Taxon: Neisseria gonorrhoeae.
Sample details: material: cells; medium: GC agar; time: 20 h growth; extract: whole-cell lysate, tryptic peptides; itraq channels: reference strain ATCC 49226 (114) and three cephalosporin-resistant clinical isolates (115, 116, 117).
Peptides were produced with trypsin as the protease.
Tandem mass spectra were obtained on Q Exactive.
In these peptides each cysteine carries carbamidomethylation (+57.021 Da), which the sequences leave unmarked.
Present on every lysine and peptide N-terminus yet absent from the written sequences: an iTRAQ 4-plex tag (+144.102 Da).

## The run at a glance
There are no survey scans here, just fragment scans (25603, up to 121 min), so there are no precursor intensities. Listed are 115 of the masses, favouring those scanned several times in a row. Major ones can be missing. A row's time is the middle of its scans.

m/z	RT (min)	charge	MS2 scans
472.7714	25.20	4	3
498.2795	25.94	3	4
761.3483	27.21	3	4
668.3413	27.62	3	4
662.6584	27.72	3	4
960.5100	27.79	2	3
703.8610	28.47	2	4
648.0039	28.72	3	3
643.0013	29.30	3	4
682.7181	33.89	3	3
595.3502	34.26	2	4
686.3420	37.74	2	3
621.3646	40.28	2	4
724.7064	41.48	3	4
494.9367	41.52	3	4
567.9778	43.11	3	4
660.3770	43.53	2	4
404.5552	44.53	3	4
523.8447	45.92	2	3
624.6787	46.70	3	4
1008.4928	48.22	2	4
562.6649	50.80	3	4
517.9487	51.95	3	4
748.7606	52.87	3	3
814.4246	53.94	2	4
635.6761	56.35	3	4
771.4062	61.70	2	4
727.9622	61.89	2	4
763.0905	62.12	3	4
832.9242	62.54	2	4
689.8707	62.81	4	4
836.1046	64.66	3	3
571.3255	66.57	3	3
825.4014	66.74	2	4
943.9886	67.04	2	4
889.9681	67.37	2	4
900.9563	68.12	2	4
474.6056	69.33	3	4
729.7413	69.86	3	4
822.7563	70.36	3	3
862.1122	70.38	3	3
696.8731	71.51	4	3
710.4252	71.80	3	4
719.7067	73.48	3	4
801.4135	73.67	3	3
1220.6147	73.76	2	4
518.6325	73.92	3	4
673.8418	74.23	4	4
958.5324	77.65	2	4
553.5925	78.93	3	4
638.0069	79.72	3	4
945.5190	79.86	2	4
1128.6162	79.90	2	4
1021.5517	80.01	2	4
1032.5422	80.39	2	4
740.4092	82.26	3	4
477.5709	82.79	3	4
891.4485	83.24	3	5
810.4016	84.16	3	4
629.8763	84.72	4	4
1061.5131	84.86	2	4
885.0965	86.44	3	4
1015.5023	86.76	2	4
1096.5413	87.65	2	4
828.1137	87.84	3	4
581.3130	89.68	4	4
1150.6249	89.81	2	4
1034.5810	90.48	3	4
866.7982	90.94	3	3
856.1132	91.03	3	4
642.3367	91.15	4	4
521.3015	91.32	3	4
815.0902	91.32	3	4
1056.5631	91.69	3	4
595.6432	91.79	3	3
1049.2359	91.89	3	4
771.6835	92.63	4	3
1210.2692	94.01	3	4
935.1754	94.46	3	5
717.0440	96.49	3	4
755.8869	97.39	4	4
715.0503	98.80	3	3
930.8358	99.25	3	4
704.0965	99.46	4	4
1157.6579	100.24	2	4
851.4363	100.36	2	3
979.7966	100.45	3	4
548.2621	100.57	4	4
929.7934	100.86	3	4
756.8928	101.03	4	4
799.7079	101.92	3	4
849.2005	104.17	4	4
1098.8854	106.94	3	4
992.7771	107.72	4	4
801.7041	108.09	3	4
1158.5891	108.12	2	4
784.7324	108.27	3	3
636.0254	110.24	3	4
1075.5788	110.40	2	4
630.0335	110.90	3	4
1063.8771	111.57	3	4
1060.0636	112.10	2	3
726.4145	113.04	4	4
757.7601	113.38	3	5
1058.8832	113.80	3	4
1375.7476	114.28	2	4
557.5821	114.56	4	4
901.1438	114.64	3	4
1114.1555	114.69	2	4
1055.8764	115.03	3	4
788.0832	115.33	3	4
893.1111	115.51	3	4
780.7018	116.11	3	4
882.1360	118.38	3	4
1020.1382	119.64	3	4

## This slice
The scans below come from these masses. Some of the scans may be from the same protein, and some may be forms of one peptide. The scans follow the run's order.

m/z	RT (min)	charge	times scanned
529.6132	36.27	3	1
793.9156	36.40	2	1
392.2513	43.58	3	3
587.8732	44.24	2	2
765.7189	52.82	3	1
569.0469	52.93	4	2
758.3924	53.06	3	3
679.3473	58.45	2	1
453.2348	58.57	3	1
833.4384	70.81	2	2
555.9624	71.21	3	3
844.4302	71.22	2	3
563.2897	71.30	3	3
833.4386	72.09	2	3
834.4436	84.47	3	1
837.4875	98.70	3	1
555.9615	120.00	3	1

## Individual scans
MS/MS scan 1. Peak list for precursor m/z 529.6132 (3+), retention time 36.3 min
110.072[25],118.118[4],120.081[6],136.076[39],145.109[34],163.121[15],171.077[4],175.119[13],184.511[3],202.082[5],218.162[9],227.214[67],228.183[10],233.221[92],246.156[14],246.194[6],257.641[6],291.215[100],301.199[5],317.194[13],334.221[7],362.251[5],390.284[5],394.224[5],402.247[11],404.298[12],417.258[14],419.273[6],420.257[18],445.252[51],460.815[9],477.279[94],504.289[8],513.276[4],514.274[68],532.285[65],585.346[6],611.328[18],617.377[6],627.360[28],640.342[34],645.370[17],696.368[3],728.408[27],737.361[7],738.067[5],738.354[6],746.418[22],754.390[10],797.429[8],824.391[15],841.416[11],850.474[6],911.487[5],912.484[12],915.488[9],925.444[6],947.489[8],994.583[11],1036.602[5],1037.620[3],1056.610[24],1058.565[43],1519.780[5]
Fragment assignments: 291.215 is y1 +K, 420.257 is y2 +E, 477.279 is y3 +G, 640.342 is y4 +Y, 754.390 is y5 +N, 841.416 is y6 +S, 246.156 is b1 +T, 317.194 is b2 +A, 445.252 is b3 +Q, 532.285 is b4 +S, 645.370 is b5 +L, 746.418 is b6 +T, 947.489 is b8 +SN, 402.247 is y2-H2O, 737.361 is y5-NH3, 824.391 is y6-NH3, 925.444 is y7-NH3, 514.274 is b4-H2O, 627.360 is b5-H2O, 728.408 is b6-H2O, 218.162 is a1, 417.258 is a3, 504.289 is a4, 617.377 is a5, 202.082 is int(SN), 136.076 is Imm-Y, 145.109 is intact tag
Proposed peptide: TAQSLTSNYGEK
Certainty: near certain, 99%
From: Amino acid ABC transporter substrate-binding protein (E8M63_00565, A0AAX2TSU7)

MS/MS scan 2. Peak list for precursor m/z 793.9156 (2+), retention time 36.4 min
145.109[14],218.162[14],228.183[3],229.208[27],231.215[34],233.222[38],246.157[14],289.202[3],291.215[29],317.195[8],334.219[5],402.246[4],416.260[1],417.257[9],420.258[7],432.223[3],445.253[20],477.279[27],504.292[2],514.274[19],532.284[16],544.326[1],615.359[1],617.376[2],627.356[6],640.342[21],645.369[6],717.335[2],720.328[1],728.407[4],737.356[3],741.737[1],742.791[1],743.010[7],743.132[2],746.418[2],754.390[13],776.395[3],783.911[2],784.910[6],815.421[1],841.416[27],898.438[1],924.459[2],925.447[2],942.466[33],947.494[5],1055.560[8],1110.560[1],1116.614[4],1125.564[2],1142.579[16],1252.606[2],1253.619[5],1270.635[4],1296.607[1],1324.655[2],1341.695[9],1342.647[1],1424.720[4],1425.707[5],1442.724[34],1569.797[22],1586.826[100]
Same neutral mass as scan 1, in a different charge state and at about the same time. Shared peaks include that scan's b6, b8, y1, y2, y3, y4, y5 and y6.
Fragment assignments: 291.215 is y1 +K, 420.258 is y2 +E, 477.279 is y3 +G, 640.342 is y4 +Y, 754.390 is y5 +N, 841.416 is y6 +S, 942.466 is y7 +T, 1055.560 is y8 +L, 1142.579 is y9 +S, 1270.635 is y10 +Q, 246.157 is b1 +T, 317.195 is b2 +A, 445.253 is b3 +Q, 532.284 is b4 +S, 645.369 is b5 +L, 746.418 is b6 +T, 947.494 is b8 +SN, 1110.560 is b9 +Y, 1296.607 is b11 +GE, 402.246 is y2-H2O, 737.356 is y5-NH3, 924.459 is y7-H2O, 925.447 is y7-NH3, 1125.564 is y9-NH3, 1253.619 is y10-NH3, 1324.655 is y11-NH3, 514.274 is b4-H2O, 627.356 is b5-H2O, 728.407 is b6-H2O, 218.162 is a1, 289.202 is a2, 417.257 is a3, 504.292 is a4, 617.376 is a5, 784.910 is p-H2O 2+, 1586.826 is p, 145.109 is intact tag
Proposed peptide: TAQSLTSNYGEK
Certainty: near certain, 99%
From: Amino acid ABC transporter substrate-binding protein (E8M63_00565, A0AAX2TSU7)

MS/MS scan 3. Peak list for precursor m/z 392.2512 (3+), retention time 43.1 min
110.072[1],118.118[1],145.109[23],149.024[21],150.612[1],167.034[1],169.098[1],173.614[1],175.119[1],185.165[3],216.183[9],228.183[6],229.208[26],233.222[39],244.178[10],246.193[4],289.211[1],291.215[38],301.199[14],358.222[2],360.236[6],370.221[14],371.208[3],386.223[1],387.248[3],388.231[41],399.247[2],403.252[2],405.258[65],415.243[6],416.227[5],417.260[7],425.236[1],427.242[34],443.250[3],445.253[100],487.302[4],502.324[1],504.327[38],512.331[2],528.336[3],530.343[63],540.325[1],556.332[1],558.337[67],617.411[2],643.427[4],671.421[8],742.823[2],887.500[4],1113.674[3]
Fragment assignments: 291.215 is y1 +K, 405.258 is y2 +N, 504.327 is y3 +V, 617.411 is y4 +I, 244.178 is b1 +V, 301.199 is b2 +G, 388.231 is b3 +S, 445.253 is b4 +G, 558.337 is b5 +L, 671.421 is b6 +I, 387.248 is y2-H2O, 487.302 is y3-NH3, 370.221 is b3-H2O, 427.242 is b4-H2O, 540.325 is b5-H2O, 216.183 is a1, 360.236 is a3, 417.260 is a4, 530.343 is a5, 643.427 is a6, 145.109 is intact tag
Proposed peptide: VGSGLIVNK
Certainty: near certain, 99%
From: Amino acid ABC transporter substrate-binding protein (E8M63_00565, A0AAX2TSU7)

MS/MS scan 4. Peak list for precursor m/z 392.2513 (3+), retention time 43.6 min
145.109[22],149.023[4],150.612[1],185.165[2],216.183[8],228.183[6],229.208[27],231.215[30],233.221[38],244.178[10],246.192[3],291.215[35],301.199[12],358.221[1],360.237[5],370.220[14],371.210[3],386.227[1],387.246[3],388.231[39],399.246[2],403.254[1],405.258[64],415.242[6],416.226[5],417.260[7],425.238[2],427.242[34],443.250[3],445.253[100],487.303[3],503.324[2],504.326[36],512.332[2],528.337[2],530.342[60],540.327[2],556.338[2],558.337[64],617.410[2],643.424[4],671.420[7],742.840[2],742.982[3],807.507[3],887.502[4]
The same precursor as scan 3. Recurring here: that scan's b3, b4, b5, b6, y1, y2, y3 and y4.
Fragment assignments: 291.215 is y1 +K, 405.258 is y2 +N, 504.326 is y3 +V, 617.410 is y4 +I, 244.178 is b1 +V, 301.199 is b2 +G, 388.231 is b3 +S, 445.253 is b4 +G, 558.337 is b5 +L, 671.420 is b6 +I, 387.246 is y2-H2O, 487.303 is y3-NH3, 370.220 is b3-H2O, 427.242 is b4-H2O, 540.327 is b5-H2O, 216.183 is a1, 360.237 is a3, 417.260 is a4, 530.342 is a5, 643.424 is a6, 145.109 is intact tag
Proposed peptide: VGSGLIVNK
Certainty: near certain, 99%
From: Amino acid ABC transporter substrate-binding protein (E8M63_00565, A0AAX2TSU7)

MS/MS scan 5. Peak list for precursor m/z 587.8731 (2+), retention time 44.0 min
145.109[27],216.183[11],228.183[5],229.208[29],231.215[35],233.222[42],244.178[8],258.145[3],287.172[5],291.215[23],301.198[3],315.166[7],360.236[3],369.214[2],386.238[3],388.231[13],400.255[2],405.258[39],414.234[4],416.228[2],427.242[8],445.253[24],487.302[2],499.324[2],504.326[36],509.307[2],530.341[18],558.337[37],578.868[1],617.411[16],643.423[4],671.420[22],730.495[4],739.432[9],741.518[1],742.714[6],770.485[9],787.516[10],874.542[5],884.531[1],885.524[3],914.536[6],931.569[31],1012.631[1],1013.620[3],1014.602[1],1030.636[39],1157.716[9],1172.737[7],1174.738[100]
The same neutral mass as scan 3, at another charge. The peaks in common include that scan's b3, b4, b5, b6, y1, y2, y3 and y4.
Fragment assignments: 291.215 is y1 +K, 405.258 is y2 +N, 504.326 is y3 +V, 617.411 is y4 +I, 730.495 is y5 +L, 787.516 is y6 +G, 874.542 is y7 +S, 931.569 is y8 +G, 244.178 is b1 +V, 301.198 is b2 +G, 388.231 is b3 +S, 445.253 is b4 +G, 558.337 is b5 +L, 671.420 is b6 +I, 770.485 is b7 +V, 884.531 is b8 +N, 487.302 is y3-NH3, 914.536 is y8-NH3, 427.242 is b4-H2O, 216.183 is a1, 360.236 is a3, 530.341 is a5, 643.423 is a6, 578.868 is p-H2O 2+, 1174.738 is p, 258.145 is int(SGL), 315.166 is int(GSGL), 145.109 is intact tag
Proposed peptide: VGSGLIVNK
Certainty: near certain, 99%
From: Amino acid ABC transporter substrate-binding protein (E8M63_00565, A0AAX2TSU7)

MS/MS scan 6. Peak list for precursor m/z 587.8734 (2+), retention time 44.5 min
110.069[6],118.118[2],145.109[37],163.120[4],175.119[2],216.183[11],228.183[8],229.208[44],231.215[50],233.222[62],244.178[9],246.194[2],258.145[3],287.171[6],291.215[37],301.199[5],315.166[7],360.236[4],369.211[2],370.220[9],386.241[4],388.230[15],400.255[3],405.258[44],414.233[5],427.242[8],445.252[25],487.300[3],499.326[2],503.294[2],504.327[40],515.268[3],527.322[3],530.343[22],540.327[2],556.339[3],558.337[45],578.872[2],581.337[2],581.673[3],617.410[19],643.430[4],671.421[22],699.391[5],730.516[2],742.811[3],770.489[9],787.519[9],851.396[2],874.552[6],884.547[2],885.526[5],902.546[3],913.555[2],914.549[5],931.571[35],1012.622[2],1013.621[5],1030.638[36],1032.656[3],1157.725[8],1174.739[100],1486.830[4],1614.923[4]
Same neutral mass as scan 4, in a different charge state. The peaks in common include scan 4's b3, b4, b5, b6, y1, y2, y3 and y4.
Fragment assignments: 291.215 is y1 +K, 405.258 is y2 +N, 504.327 is y3 +V, 617.410 is y4 +I, 787.519 is y6 +GL, 874.552 is y7 +S, 931.571 is y8 +G, 244.178 is b1 +V, 301.199 is b2 +G, 388.230 is b3 +S, 445.252 is b4 +G, 558.337 is b5 +L, 671.421 is b6 +I, 770.489 is b7 +V, 487.300 is y3-NH3, 913.555 is y8-H2O, 914.549 is y8-NH3, 370.220 is b3-H2O, 427.242 is b4-H2O, 540.327 is b5-H2O, 216.183 is a1, 360.236 is a3, 530.343 is a5, 643.430 is a6, 578.872 is p-H2O 2+, 1174.739 is p, 258.145 is int(SGL), 315.166 is int(GSGL), 145.109 is intact tag
Proposed peptide: VGSGLIVNK
Certainty: near certain, 99%
From: Amino acid ABC transporter substrate-binding protein (E8M63_00565, A0AAX2TSU7)

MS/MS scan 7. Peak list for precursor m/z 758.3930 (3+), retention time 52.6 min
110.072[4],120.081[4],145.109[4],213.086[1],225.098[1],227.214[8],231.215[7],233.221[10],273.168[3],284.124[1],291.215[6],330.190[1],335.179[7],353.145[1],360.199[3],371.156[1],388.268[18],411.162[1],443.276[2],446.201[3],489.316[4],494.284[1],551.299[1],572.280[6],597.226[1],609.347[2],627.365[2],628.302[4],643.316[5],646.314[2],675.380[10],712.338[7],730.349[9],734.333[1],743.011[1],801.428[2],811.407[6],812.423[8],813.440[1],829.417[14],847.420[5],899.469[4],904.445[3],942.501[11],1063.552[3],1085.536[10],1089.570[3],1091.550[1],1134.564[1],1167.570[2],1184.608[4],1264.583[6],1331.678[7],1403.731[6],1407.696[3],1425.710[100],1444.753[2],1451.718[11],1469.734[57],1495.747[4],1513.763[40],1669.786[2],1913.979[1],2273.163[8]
Fragment assignments: 291.215 is y1 +K, 388.268 is y2 +P, 489.316 is y3 +T, 675.380 is y5 +GE, 899.469 is y7 +SH, 1085.536 is y9 +GE, 1184.608 is y10 +V, 1331.678 is y11 +F, 1444.753 is y12 +I, 1913.979 is y17, 273.168 is b1 +Q, 360.199 is b2 +S, 572.280 is b4 +PD, 643.316 is b5 +A, 730.349 is b6 +S, 829.417 is b7 +V, 942.501 is b8 +I, 1089.570 is b9 +F, 1167.570 is y10-NH3, 712.338 is b6-H2O, 811.407 is b7-H2O, 801.428 is a7, 2273.163 is p, 284.124 is int(PDA), 371.156 is int(SPDA), 411.162 is int(GESH), 110.072 is Imm-H, 120.081 is Imm-F, 145.109 is intact tag
Proposed peptide: QSPDASVIFVGESHGETPK
Certainty: near certain, 99%
From: Short chain dehydrogenase (yciK, A0AB74E878)

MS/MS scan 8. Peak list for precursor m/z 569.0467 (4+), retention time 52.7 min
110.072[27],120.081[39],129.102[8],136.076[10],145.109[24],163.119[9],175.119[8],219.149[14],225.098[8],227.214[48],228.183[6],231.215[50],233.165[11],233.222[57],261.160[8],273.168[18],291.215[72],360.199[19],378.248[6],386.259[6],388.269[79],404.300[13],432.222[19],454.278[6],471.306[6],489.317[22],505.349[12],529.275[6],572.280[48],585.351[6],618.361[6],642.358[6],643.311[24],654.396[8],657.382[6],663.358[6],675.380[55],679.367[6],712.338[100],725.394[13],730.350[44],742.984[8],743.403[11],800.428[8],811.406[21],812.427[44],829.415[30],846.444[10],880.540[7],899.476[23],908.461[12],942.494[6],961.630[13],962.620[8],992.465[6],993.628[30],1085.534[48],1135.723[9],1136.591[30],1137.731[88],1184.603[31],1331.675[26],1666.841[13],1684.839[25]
Same neutral mass as scan 7, in a different charge state and at about the same time. Recurring here: that scan's y1, y2, y3, y5, y7, y9, y10 and y11.
Fragment assignments: 291.215 is y1 +K, 388.269 is y2 +P, 489.317 is y3 +T, 618.361 is y4 +E, 675.380 is y5 +G, 812.427 is y6 +H, 899.476 is y7 +S, 1085.534 is y9 +GE, 1184.603 is y10 +V, 1331.675 is y11 +F, 273.168 is b1 +Q, 360.199 is b2 +S, 572.280 is b4 +PD, 643.311 is b5 +A, 730.350 is b6 +S, 829.415 is b7 +V, 942.494 is b8 +I, 471.306 is y3-H2O, 712.338 is b6-H2O, 811.406 is b7-H2O, 225.098 is int(SH), 233.165 is int(IF-CO), 261.160 is int(IF), 110.072 is Imm-H, 120.081 is Imm-F, 145.109 is intact tag
Proposed peptide: QSPDASVIFVGESHGETPK
Certainty: near certain, 99%
From: Short chain dehydrogenase (yciK, A0AB74E878)

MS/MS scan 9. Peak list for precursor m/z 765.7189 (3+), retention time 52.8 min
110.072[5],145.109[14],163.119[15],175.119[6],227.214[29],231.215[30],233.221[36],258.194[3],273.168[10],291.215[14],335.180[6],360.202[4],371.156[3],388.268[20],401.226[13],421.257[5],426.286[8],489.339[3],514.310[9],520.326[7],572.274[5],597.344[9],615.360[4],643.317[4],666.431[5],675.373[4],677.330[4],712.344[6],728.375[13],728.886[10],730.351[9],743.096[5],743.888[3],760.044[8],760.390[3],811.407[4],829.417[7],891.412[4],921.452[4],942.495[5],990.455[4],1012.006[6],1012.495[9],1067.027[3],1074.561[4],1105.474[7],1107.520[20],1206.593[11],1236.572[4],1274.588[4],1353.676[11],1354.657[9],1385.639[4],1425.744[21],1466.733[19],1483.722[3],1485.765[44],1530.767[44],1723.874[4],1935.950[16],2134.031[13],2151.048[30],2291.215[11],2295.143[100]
Fragment assignments: none
Proposed peptide: unidentified

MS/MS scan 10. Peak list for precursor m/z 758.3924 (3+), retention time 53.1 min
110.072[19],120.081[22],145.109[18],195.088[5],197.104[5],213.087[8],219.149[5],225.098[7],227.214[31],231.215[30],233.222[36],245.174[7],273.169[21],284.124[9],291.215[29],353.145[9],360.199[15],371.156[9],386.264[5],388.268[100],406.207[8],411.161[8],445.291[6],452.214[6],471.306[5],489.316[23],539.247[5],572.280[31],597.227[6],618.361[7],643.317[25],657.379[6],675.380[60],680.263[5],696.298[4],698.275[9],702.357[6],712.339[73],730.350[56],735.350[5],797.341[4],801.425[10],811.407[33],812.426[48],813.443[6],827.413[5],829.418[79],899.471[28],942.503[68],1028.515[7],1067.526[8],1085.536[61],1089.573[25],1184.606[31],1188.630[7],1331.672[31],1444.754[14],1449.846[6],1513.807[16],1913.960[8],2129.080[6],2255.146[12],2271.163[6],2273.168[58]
Same precursor as scan 7. The peaks in common include scan 7's y3, y5, y7, y9, y10, y11, y12 and y17.
Fragment assignments: 291.215 is y1 +K, 388.268 is y2 +P, 489.316 is y3 +T, 618.361 is y4 +E, 675.380 is y5 +G, 899.471 is y7 +SH, 1028.515 is y8 +E, 1085.536 is y9 +G, 1184.606 is y10 +V, 1331.672 is y11 +F, 1444.754 is y12 +I, 1913.960 is y17, 273.169 is b1 +Q, 360.199 is b2 +S, 572.280 is b4 +PD, 643.317 is b5 +A, 730.350 is b6 +S, 829.418 is b7 +V, 942.503 is b8 +I, 1089.573 is b9 +F, 1188.630 is b10 +V, 471.306 is y3-H2O, 1067.526 is y9-H2O, 712.339 is b6-H2O, 811.407 is b7-H2O, 245.174 is a1, 702.357 is a6, 801.425 is a7, 2273.168 is p, 195.088 is int(HG), 197.104 is int(SH-CO), 213.087 is int(PD), 225.098 is int(SH), 284.124 is int(PDA), 371.156 is int(SPDA), 411.161 is int(GESH), 110.072 is Imm-H, 120.081 is Imm-F, 145.109 is intact tag
Proposed peptide: QSPDASVIFVGESHGETPK
Certainty: near certain, 99%
From: Short chain dehydrogenase (yciK, A0AB74E878)

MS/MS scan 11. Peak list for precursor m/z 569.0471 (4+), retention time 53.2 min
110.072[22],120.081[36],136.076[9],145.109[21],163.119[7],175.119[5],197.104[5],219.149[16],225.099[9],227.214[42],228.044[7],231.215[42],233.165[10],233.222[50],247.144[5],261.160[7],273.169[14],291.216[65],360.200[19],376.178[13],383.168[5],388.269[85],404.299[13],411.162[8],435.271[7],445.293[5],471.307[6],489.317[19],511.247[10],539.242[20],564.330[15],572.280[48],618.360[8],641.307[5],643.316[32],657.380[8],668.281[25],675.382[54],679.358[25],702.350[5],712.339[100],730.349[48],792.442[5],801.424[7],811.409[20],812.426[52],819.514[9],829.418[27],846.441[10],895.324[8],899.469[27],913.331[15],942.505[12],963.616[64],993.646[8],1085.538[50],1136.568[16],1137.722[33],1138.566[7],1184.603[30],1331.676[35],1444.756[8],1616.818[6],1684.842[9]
Same precursor as scan 8. The peaks in common include scan 8's y2, y3, y4, y5, y7, y9, y10 and y11.
Fragment assignments: 291.216 is y1 +K, 388.269 is y2 +P, 489.317 is y3 +T, 618.360 is y4 +E, 675.382 is y5 +G, 899.469 is y7 +SH, 1085.538 is y9 +GE, 1184.603 is y10 +V, 1331.676 is y11 +F, 1444.756 is y12 +I, 273.169 is b1 +Q, 360.200 is b2 +S, 572.280 is b4 +PD, 643.316 is b5 +A, 730.349 is b6 +S, 829.418 is b7 +V, 942.505 is b8 +I, 471.307 is y3-H2O, 712.339 is b6-H2O, 811.409 is b7-H2O, 702.350 is a6, 801.424 is a7, 197.104 is int(SH-CO), 219.149 is int(FV-CO), 225.099 is int(SH), 233.165 is int(IF-CO), 247.144 is int(FV), 261.160 is int(IF), 411.162 is int(GESH), 110.072 is Imm-H, 120.081 is Imm-F, 145.109 is intact tag
Proposed peptide: QSPDASVIFVGESHGETPK
Certainty: near certain, 99%
From: Short chain dehydrogenase (yciK, A0AB74E878)

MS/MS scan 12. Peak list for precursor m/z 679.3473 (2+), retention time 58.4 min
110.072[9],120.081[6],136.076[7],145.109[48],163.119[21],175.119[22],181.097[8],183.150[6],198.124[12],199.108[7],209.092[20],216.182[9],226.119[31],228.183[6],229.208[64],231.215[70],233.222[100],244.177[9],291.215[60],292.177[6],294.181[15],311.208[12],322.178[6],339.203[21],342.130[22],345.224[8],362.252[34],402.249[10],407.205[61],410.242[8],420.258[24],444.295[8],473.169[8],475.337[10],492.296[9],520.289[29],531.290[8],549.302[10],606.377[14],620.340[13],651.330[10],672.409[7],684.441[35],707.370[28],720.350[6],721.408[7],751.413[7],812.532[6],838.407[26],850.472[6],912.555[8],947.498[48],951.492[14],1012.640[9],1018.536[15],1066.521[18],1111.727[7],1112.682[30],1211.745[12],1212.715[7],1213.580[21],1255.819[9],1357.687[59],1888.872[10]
Fragment assignments: 291.215 is y1 +K, 420.258 is y2 +E, 549.302 is y3 +E, 620.340 is y4 +A, 707.370 is y5 +S, 838.407 is y6 +M, 951.492 is y7 +L, 1066.521 is y8 +D, 292.177 is b1 +F, 407.205 is b2 +D, 520.289 is b3 +L, 651.330 is b4 +M, 402.249 is y2-H2O, 531.290 is y3-H2O, 720.350 is b5-H2O, 492.296 is a3, 1357.687 is p, 120.081 is Imm-F, 145.109 is intact tag
Proposed peptide: FDLMSAEEK
Certainty: near certain, 99%
From: Short chain dehydrogenase (yciK, A0AB74E878)

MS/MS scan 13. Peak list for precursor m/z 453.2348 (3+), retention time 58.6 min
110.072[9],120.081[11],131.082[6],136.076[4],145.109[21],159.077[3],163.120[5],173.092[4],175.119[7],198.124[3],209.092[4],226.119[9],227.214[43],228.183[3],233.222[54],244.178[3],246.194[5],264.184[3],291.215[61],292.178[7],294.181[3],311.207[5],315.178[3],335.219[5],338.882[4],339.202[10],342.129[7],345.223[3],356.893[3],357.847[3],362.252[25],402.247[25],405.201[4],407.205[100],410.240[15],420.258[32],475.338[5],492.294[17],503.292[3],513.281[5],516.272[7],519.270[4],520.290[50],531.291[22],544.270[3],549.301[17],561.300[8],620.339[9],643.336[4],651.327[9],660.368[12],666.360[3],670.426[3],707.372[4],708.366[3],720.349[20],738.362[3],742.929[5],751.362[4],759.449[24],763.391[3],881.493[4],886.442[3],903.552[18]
Same neutral mass as scan 12, in a different charge state and at about the same time. Shared peaks include that scan's b2, b3, b4, y1, y2, y3, y4 and y5.
Fragment assignments: 291.215 is y1 +K, 420.258 is y2 +E, 549.301 is y3 +E, 620.339 is y4 +A, 707.372 is y5 +S, 292.178 is b1 +F, 407.205 is b2 +D, 520.290 is b3 +L, 651.327 is b4 +M, 738.362 is b5 +S, 402.247 is y2-H2O, 531.291 is y3-H2O, 720.349 is b5-H2O, 264.184 is a1, 492.294 is a3, 131.082 is int(SA-CO), 159.077 is int(SA), 120.081 is Imm-F, 145.109 is intact tag
Proposed peptide: FDLMSAEEK
Certainty: near certain, 99%
From: Short chain dehydrogenase (yciK, A0AB74E878)

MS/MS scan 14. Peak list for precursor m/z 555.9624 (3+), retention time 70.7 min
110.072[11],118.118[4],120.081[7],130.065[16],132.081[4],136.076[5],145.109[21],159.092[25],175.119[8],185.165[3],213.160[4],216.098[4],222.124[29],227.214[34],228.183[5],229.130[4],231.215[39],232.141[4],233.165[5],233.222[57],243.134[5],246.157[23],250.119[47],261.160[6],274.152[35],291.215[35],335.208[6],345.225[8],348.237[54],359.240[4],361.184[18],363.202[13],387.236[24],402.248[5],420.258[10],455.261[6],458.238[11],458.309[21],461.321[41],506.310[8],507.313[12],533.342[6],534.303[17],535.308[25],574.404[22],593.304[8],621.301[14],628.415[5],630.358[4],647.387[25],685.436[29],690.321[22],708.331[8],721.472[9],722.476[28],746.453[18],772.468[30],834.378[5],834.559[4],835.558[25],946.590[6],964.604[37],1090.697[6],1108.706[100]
Fragment assignments: 175.119 is y1 +R, 246.157 is y2 +A, 345.225 is y3 +V, 458.309 is y4 +L, 628.415 is y6 +AV, 685.436 is y7 +G, 772.468 is y8 +S, 232.141 is b1 +S, 361.184 is b2 +E, 458.238 is b3 +P, 621.301 is b4 +Y, 708.331 is b5 +S, 229.130 is y2-NH3, 690.321 is b5-H2O, 593.304 is a4, 216.098 is int(SGA), 136.076 is Imm-Y, 159.092 is Imm-W, 145.109 is intact tag
Proposed peptide: SEPYSWSGAVLVAR
Certainty: near certain, 99%
From: Amino acid ABC transporter substrate-binding protein (E8M63_00565, A0AAX2TSU7)

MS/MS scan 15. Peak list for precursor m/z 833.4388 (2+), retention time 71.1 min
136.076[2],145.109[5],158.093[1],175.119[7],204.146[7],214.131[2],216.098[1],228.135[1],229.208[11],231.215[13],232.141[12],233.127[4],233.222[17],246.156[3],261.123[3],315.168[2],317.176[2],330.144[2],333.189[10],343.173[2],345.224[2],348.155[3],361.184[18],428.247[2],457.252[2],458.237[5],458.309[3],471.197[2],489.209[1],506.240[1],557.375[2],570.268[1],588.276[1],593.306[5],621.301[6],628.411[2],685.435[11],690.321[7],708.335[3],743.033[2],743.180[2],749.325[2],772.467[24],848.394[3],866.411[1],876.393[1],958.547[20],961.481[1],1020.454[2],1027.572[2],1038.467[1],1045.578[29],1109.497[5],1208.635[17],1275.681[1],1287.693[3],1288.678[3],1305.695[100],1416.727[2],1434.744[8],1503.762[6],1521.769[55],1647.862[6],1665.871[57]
The same neutral mass as scan 14, in a different charge state and at about the same time. Recurring here: scan 14's b5, y1, y2, y3, y4, y6, y7 and y8.
Fragment assignments: 175.119 is y1 +R, 246.156 is y2 +A, 345.224 is y3 +V, 458.309 is y4 +L, 557.375 is y5 +V, 628.411 is y6 +A, 685.435 is y7 +G, 772.467 is y8 +S, 958.547 is y9 +W, 1045.578 is y10 +S, 1208.635 is y11 +Y, 1305.695 is y12 +P, 1434.744 is y13 +E, 232.141 is b1 +S, 361.184 is b2 +E, 458.237 is b3 +P, 621.301 is b4 +Y, 708.335 is b5 +S, 1038.467 is b8 +WSG, 1109.497 is b9 +A, 158.093 is y1-NH3, 1027.572 is y10-H2O, 1287.693 is y12-H2O, 1288.678 is y12-NH3, 1416.727 is y13-H2O, 343.173 is b2-H2O, 690.321 is b5-H2O, 876.393 is b6-H2O, 1020.454 is b8-H2O, 204.146 is a1, 333.189 is a2, 593.306 is a4, 1665.871 is p, 216.098 is int(SGA), 228.135 is int(GAV), 233.127 is int(PY-CO), 261.123 is int(PY), 315.168 is int(SGAV), 330.144 is int(PYS-H2O), 348.155 is int(PYS), 136.076 is Imm-Y, 145.109 is intact tag
Proposed peptide: SEPYSWSGAVLVAR
Certainty: near certain, 99%
From: Amino acid ABC transporter substrate-binding protein (E8M63_00565, A0AAX2TSU7)

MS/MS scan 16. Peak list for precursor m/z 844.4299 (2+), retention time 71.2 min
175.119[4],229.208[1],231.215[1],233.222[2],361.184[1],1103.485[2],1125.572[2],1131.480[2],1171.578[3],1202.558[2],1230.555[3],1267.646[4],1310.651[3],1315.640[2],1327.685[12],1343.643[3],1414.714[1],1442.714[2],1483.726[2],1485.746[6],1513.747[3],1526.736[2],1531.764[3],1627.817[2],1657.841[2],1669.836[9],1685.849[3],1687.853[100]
Fragment assignments: none
Proposed peptide: unassigned

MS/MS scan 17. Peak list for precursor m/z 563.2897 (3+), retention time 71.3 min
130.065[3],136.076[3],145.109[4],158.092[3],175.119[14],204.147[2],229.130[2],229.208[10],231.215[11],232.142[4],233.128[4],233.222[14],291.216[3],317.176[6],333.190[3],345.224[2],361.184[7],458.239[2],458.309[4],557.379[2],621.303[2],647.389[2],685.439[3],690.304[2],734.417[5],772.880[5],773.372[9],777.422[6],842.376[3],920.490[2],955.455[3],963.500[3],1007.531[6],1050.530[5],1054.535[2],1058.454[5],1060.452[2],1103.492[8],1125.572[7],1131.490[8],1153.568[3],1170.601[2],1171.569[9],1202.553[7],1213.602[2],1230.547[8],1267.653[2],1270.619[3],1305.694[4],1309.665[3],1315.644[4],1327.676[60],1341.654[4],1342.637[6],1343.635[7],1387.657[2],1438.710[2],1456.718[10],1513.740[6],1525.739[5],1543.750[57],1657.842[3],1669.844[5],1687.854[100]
Fragment assignments: none
Proposed peptide: none found

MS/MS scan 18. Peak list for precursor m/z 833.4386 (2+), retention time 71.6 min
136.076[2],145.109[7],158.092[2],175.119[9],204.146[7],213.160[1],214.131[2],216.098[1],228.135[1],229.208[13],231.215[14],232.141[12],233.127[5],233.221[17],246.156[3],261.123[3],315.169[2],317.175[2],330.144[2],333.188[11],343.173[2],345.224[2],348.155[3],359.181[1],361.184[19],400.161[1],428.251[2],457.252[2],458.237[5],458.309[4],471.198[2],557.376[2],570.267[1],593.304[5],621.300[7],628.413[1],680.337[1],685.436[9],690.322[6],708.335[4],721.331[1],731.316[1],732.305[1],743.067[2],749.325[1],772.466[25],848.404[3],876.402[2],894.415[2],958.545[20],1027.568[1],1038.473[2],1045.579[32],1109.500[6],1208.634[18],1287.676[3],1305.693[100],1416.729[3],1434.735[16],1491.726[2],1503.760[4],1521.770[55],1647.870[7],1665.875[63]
The same precursor as scan 15. Recurring here: scan 15's y6, y7, y8, y9, y10, y11, y12 and y13.
Fragment assignments: 175.119 is y1 +R, 246.156 is y2 +A, 345.224 is y3 +V, 458.309 is y4 +L, 557.376 is y5 +V, 628.413 is y6 +A, 685.436 is y7 +G, 772.466 is y8 +S, 958.545 is y9 +W, 1045.579 is y10 +S, 1208.634 is y11 +Y, 1305.693 is y12 +P, 1434.735 is y13 +E, 232.141 is b1 +S, 361.184 is b2 +E, 458.237 is b3 +P, 621.300 is b4 +Y, 708.335 is b5 +S, 894.415 is b6 +W, 1038.473 is b8 +SG, 1109.500 is b9 +A, 158.092 is y1-NH3, 1027.568 is y10-H2O, 1287.676 is y12-H2O, 1416.729 is y13-H2O, 343.173 is b2-H2O, 690.322 is b5-H2O, 876.402 is b6-H2O, 204.146 is a1, 333.188 is a2, 593.304 is a4, 680.337 is a5, 1665.875 is p, 213.160 is int(VL), 216.098 is int(SGA), 228.135 is int(GAV), 233.127 is int(PY-CO), 261.123 is int(PY), 330.144 is int(PYS-H2O), 348.155 is int(PYS), 136.076 is Imm-Y, 145.109 is intact tag
Proposed peptide: SEPYSWSGAVLVAR
Certainty: near certain, 99%
From: Amino acid ABC transporter substrate-binding protein (E8M63_00565, A0AAX2TSU7)

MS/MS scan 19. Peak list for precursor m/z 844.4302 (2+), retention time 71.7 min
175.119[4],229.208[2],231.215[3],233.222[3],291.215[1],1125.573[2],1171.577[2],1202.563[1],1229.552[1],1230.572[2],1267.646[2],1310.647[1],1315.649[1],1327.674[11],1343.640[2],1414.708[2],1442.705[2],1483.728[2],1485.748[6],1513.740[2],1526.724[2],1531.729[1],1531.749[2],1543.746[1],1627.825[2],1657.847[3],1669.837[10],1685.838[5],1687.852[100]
Fragment assignments: 175.119 is y1 +R, 1343.640 is b11, 1442.705 is b12 +V, 1513.740 is b13 +A, 1315.649 is a11, 1414.708 is a12, 1485.748 is a13, 1687.852 is p
Proposed peptide: SEPYSWSGAVLVAR, carrying a sodium ion in place of a proton (+21.982 Da) at an undetermined site
Certainty: toss-up, 40%
From: Amino acid ABC transporter substrate-binding protein (E8M63_00565, A0AAX2TSU7), if the peptide is right

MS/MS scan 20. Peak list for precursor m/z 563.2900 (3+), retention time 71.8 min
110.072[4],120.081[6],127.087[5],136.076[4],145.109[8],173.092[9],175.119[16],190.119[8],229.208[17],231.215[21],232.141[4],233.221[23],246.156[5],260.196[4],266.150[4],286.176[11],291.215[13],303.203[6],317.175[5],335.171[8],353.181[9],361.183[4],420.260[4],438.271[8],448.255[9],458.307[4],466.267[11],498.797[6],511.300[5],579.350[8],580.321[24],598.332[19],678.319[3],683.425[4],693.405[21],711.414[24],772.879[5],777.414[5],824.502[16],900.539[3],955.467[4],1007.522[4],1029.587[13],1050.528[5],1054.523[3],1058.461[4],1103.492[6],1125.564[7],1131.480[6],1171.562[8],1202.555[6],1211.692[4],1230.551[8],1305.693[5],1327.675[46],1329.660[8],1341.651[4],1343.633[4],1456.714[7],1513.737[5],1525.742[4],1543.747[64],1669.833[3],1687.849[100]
Fragment assignments: 175.119 is y1 +R, 246.156 is y2 +A, 458.307 is y4 +LV, 1305.693 is y12, 1456.714 is y13 +E[+21.9819], 232.141 is b1 +S, 1131.480 is b9, 1230.551 is b10 +V, 1343.633 is b11 +L, 1513.737 is b13 +VA, 1103.492 is a9, 1202.555 is a10, 1687.849 is p, 136.076 is Imm-Y, 145.109 is intact tag
Proposed peptide: SEPYSWSGAVLVAR with a sodium ion in place of a proton (+21.982 Da); the site is not settled
Certainty: toss-up, 40%
From: Amino acid ABC transporter substrate-binding protein (E8M63_00565, A0AAX2TSU7), if the peptide is right

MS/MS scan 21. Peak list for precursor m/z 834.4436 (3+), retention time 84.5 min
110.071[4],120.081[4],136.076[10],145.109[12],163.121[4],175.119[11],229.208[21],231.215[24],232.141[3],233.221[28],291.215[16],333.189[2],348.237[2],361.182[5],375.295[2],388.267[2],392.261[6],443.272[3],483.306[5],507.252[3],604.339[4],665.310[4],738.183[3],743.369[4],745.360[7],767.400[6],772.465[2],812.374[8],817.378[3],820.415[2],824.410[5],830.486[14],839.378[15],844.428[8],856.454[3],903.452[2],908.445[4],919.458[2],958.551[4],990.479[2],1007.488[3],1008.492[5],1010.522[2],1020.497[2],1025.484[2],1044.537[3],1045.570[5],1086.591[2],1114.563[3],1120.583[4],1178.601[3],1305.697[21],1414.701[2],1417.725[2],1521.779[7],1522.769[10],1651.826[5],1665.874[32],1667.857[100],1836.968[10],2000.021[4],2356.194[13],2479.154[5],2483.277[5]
Fragment assignments: 175.119 is y1 +R, 772.465 is y8, 958.551 is y9 +W, 1045.570 is y10 +S, 1305.697 is y12 +PY, 1521.779 is y14 +SE, 1114.563 is y19 2+, 908.445 is b13 2+, 1417.725 is y13-NH3, 1178.601 is b8-NH3, 120.081 is Imm-F, 136.076 is Imm-Y, 145.109 is intact tag
Proposed peptide: QATFDKSEPYSWSGAVLVAR at M+1
Certainty: very likely, 90%
From: Amino acid ABC transporter substrate-binding protein (E8M63_00565, A0AAX2TSU7)

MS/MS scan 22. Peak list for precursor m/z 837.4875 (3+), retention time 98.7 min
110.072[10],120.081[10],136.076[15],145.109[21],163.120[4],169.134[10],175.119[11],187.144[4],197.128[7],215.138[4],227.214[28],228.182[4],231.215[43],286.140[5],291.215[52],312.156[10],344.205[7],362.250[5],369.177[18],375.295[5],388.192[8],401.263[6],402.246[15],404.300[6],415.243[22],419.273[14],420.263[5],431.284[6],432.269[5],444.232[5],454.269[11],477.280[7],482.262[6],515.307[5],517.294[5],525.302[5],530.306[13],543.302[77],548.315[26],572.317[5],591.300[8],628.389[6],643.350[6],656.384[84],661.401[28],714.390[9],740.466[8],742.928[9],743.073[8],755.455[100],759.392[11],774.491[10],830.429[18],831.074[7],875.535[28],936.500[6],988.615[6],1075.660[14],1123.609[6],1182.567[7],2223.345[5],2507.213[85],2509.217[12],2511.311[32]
Fragment assignments: 291.215 is y1 +K, 419.273 is y2 +Q, 548.315 is y3 +E, 661.401 is y4 +I, 774.491 is y5 +L, 875.535 is y6 +T, 988.615 is y7 +L, 1075.660 is y8 +S, 344.205 is b3 +AAG, 415.243 is b4 +A, 543.302 is b5 +Q, 656.384 is b6 +L, 755.455 is b7 +V, 401.263 is y2-H2O, 402.246 is y2-NH3, 530.306 is y3-H2O, 515.307 is a5, 628.389 is a6, 169.134 is int(VP-CO), 187.144 is int(LT-CO), 197.128 is int(VP), 215.138 is int(LT), 286.140 is int(DGL), 312.156 is int(PVD), 369.177 is int(PVDG), 482.262 is int(PVDGL), 145.109 is intact tag
Proposed peptide: AAGAQLVPVDGLAQSLTLIEQK
Certainty: near certain, 99%
From: Amino acid ABC transporter substrate-binding protein (E8M63_00565, A0AAX2TSU7)
Likely interfering peptide: AGDIAAAIGLKDVTTGETLCAESAPIILER (4+, m/z 836.70): 175.119 is y1, 572.317 is b5, 643.350 is b6, 714.390 is b7, 740.466 is y6

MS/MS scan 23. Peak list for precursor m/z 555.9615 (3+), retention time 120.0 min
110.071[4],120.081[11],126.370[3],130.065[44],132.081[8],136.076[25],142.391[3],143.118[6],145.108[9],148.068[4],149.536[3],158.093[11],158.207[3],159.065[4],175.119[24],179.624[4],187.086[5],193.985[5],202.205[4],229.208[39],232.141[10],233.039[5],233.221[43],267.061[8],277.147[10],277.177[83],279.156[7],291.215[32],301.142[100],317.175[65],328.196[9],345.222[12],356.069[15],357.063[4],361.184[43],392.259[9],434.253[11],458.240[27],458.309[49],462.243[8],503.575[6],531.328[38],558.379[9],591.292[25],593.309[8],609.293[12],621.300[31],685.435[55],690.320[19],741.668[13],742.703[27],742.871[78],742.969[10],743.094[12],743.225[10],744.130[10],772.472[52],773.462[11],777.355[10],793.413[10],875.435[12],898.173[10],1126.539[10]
Same neutral mass as scan 18, in a different charge state, but 48 min later. The peaks in common include scan 18's b2, b3, b4, y1, y3, y4, y7 and y8.
Fragment assignments: 175.119 is y1 +R, 345.222 is y3 +VA, 458.309 is y4 +L, 685.435 is y7 +GAV, 772.472 is y8 +S, 232.141 is b1 +S, 361.184 is b2 +E, 458.240 is b3 +P, 621.300 is b4 +Y, 158.093 is y1-NH3, 328.196 is y3-NH3, 690.320 is b5-H2O, 593.309 is a4, 136.076 is Imm-Y, 145.108 is intact tag
Proposed peptide: SEPYSWSGAVLVAR
Certainty: near certain, 99%
From: Amino acid ABC transporter substrate-binding protein (E8M63_00565, A0AAX2TSU7)

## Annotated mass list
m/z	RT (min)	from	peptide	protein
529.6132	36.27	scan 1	TAQSLTSNYGEK	Amino acid ABC transporter substrate-binding protein (A0AAX2TSU7)
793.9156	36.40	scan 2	TAQSLTSNYGEK	Amino acid ABC transporter substrate-binding protein (A0AAX2TSU7)
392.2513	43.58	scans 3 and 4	VGSGLIVNK	Amino acid ABC transporter substrate-binding protein (A0AAX2TSU7)
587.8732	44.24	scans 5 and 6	VGSGLIVNK	Amino acid ABC transporter substrate-binding protein (A0AAX2TSU7)
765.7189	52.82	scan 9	unknown	-
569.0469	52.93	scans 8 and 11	QSPDASVIFVGESHGETPK	yciK
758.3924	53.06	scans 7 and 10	QSPDASVIFVGESHGETPK	yciK
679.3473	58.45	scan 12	FDLMSAEEK	yciK
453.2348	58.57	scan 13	FDLMSAEEK	yciK
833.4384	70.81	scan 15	SEPYSWSGAVLVAR	Amino acid ABC transporter substrate-binding protein (A0AAX2TSU7)
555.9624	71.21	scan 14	SEPYSWSGAVLVAR	Amino acid ABC transporter substrate-binding protein (A0AAX2TSU7)
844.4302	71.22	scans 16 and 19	SEPYSWSGAVLVAR with a sodium ion in place of a proton (+21.982 Da) (unlocalised) (only a guess)	Amino acid ABC transporter substrate-binding protein (A0AAX2TSU7), if the peptide is right
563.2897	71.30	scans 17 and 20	SEPYSWSGAVLVAR + a sodium ion in place of a proton (+21.982 Da) (site open) (only a guess)	Amino acid ABC transporter substrate-binding protein (A0AAX2TSU7), if the peptide is right
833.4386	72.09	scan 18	SEPYSWSGAVLVAR	Amino acid ABC transporter substrate-binding protein (A0AAX2TSU7)
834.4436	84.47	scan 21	QATFDKSEPYSWSGAVLVAR at M+1	Amino acid ABC transporter substrate-binding protein (A0AAX2TSU7)
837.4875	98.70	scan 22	AAGAQLVPVDGLAQSLTLIEQK	Amino acid ABC transporter substrate-binding protein (A0AAX2TSU7)
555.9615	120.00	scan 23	SEPYSWSGAVLVAR	Amino acid ABC transporter substrate-binding protein (A0AAX2TSU7)

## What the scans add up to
- Scans 1, 2, 3, 4, 5, 6, 14, 15, 18, 21, 22 and 23: 5 peptides of Amino acid ABC transporter substrate-binding protein (E8M63_00565, A0AAX2TSU7). These scans cover residues 124-143, 159-170, 173-194 and 230-238 of its 275 residues. Scans 19 and 20 may belong here too.
- Scans 7, 8, 10, 11, 12 and 13: 2 peptides of Short chain dehydrogenase (yciK, A0AB74E878). These scans cover residues 63-71 and 136-154 of its 239 residues.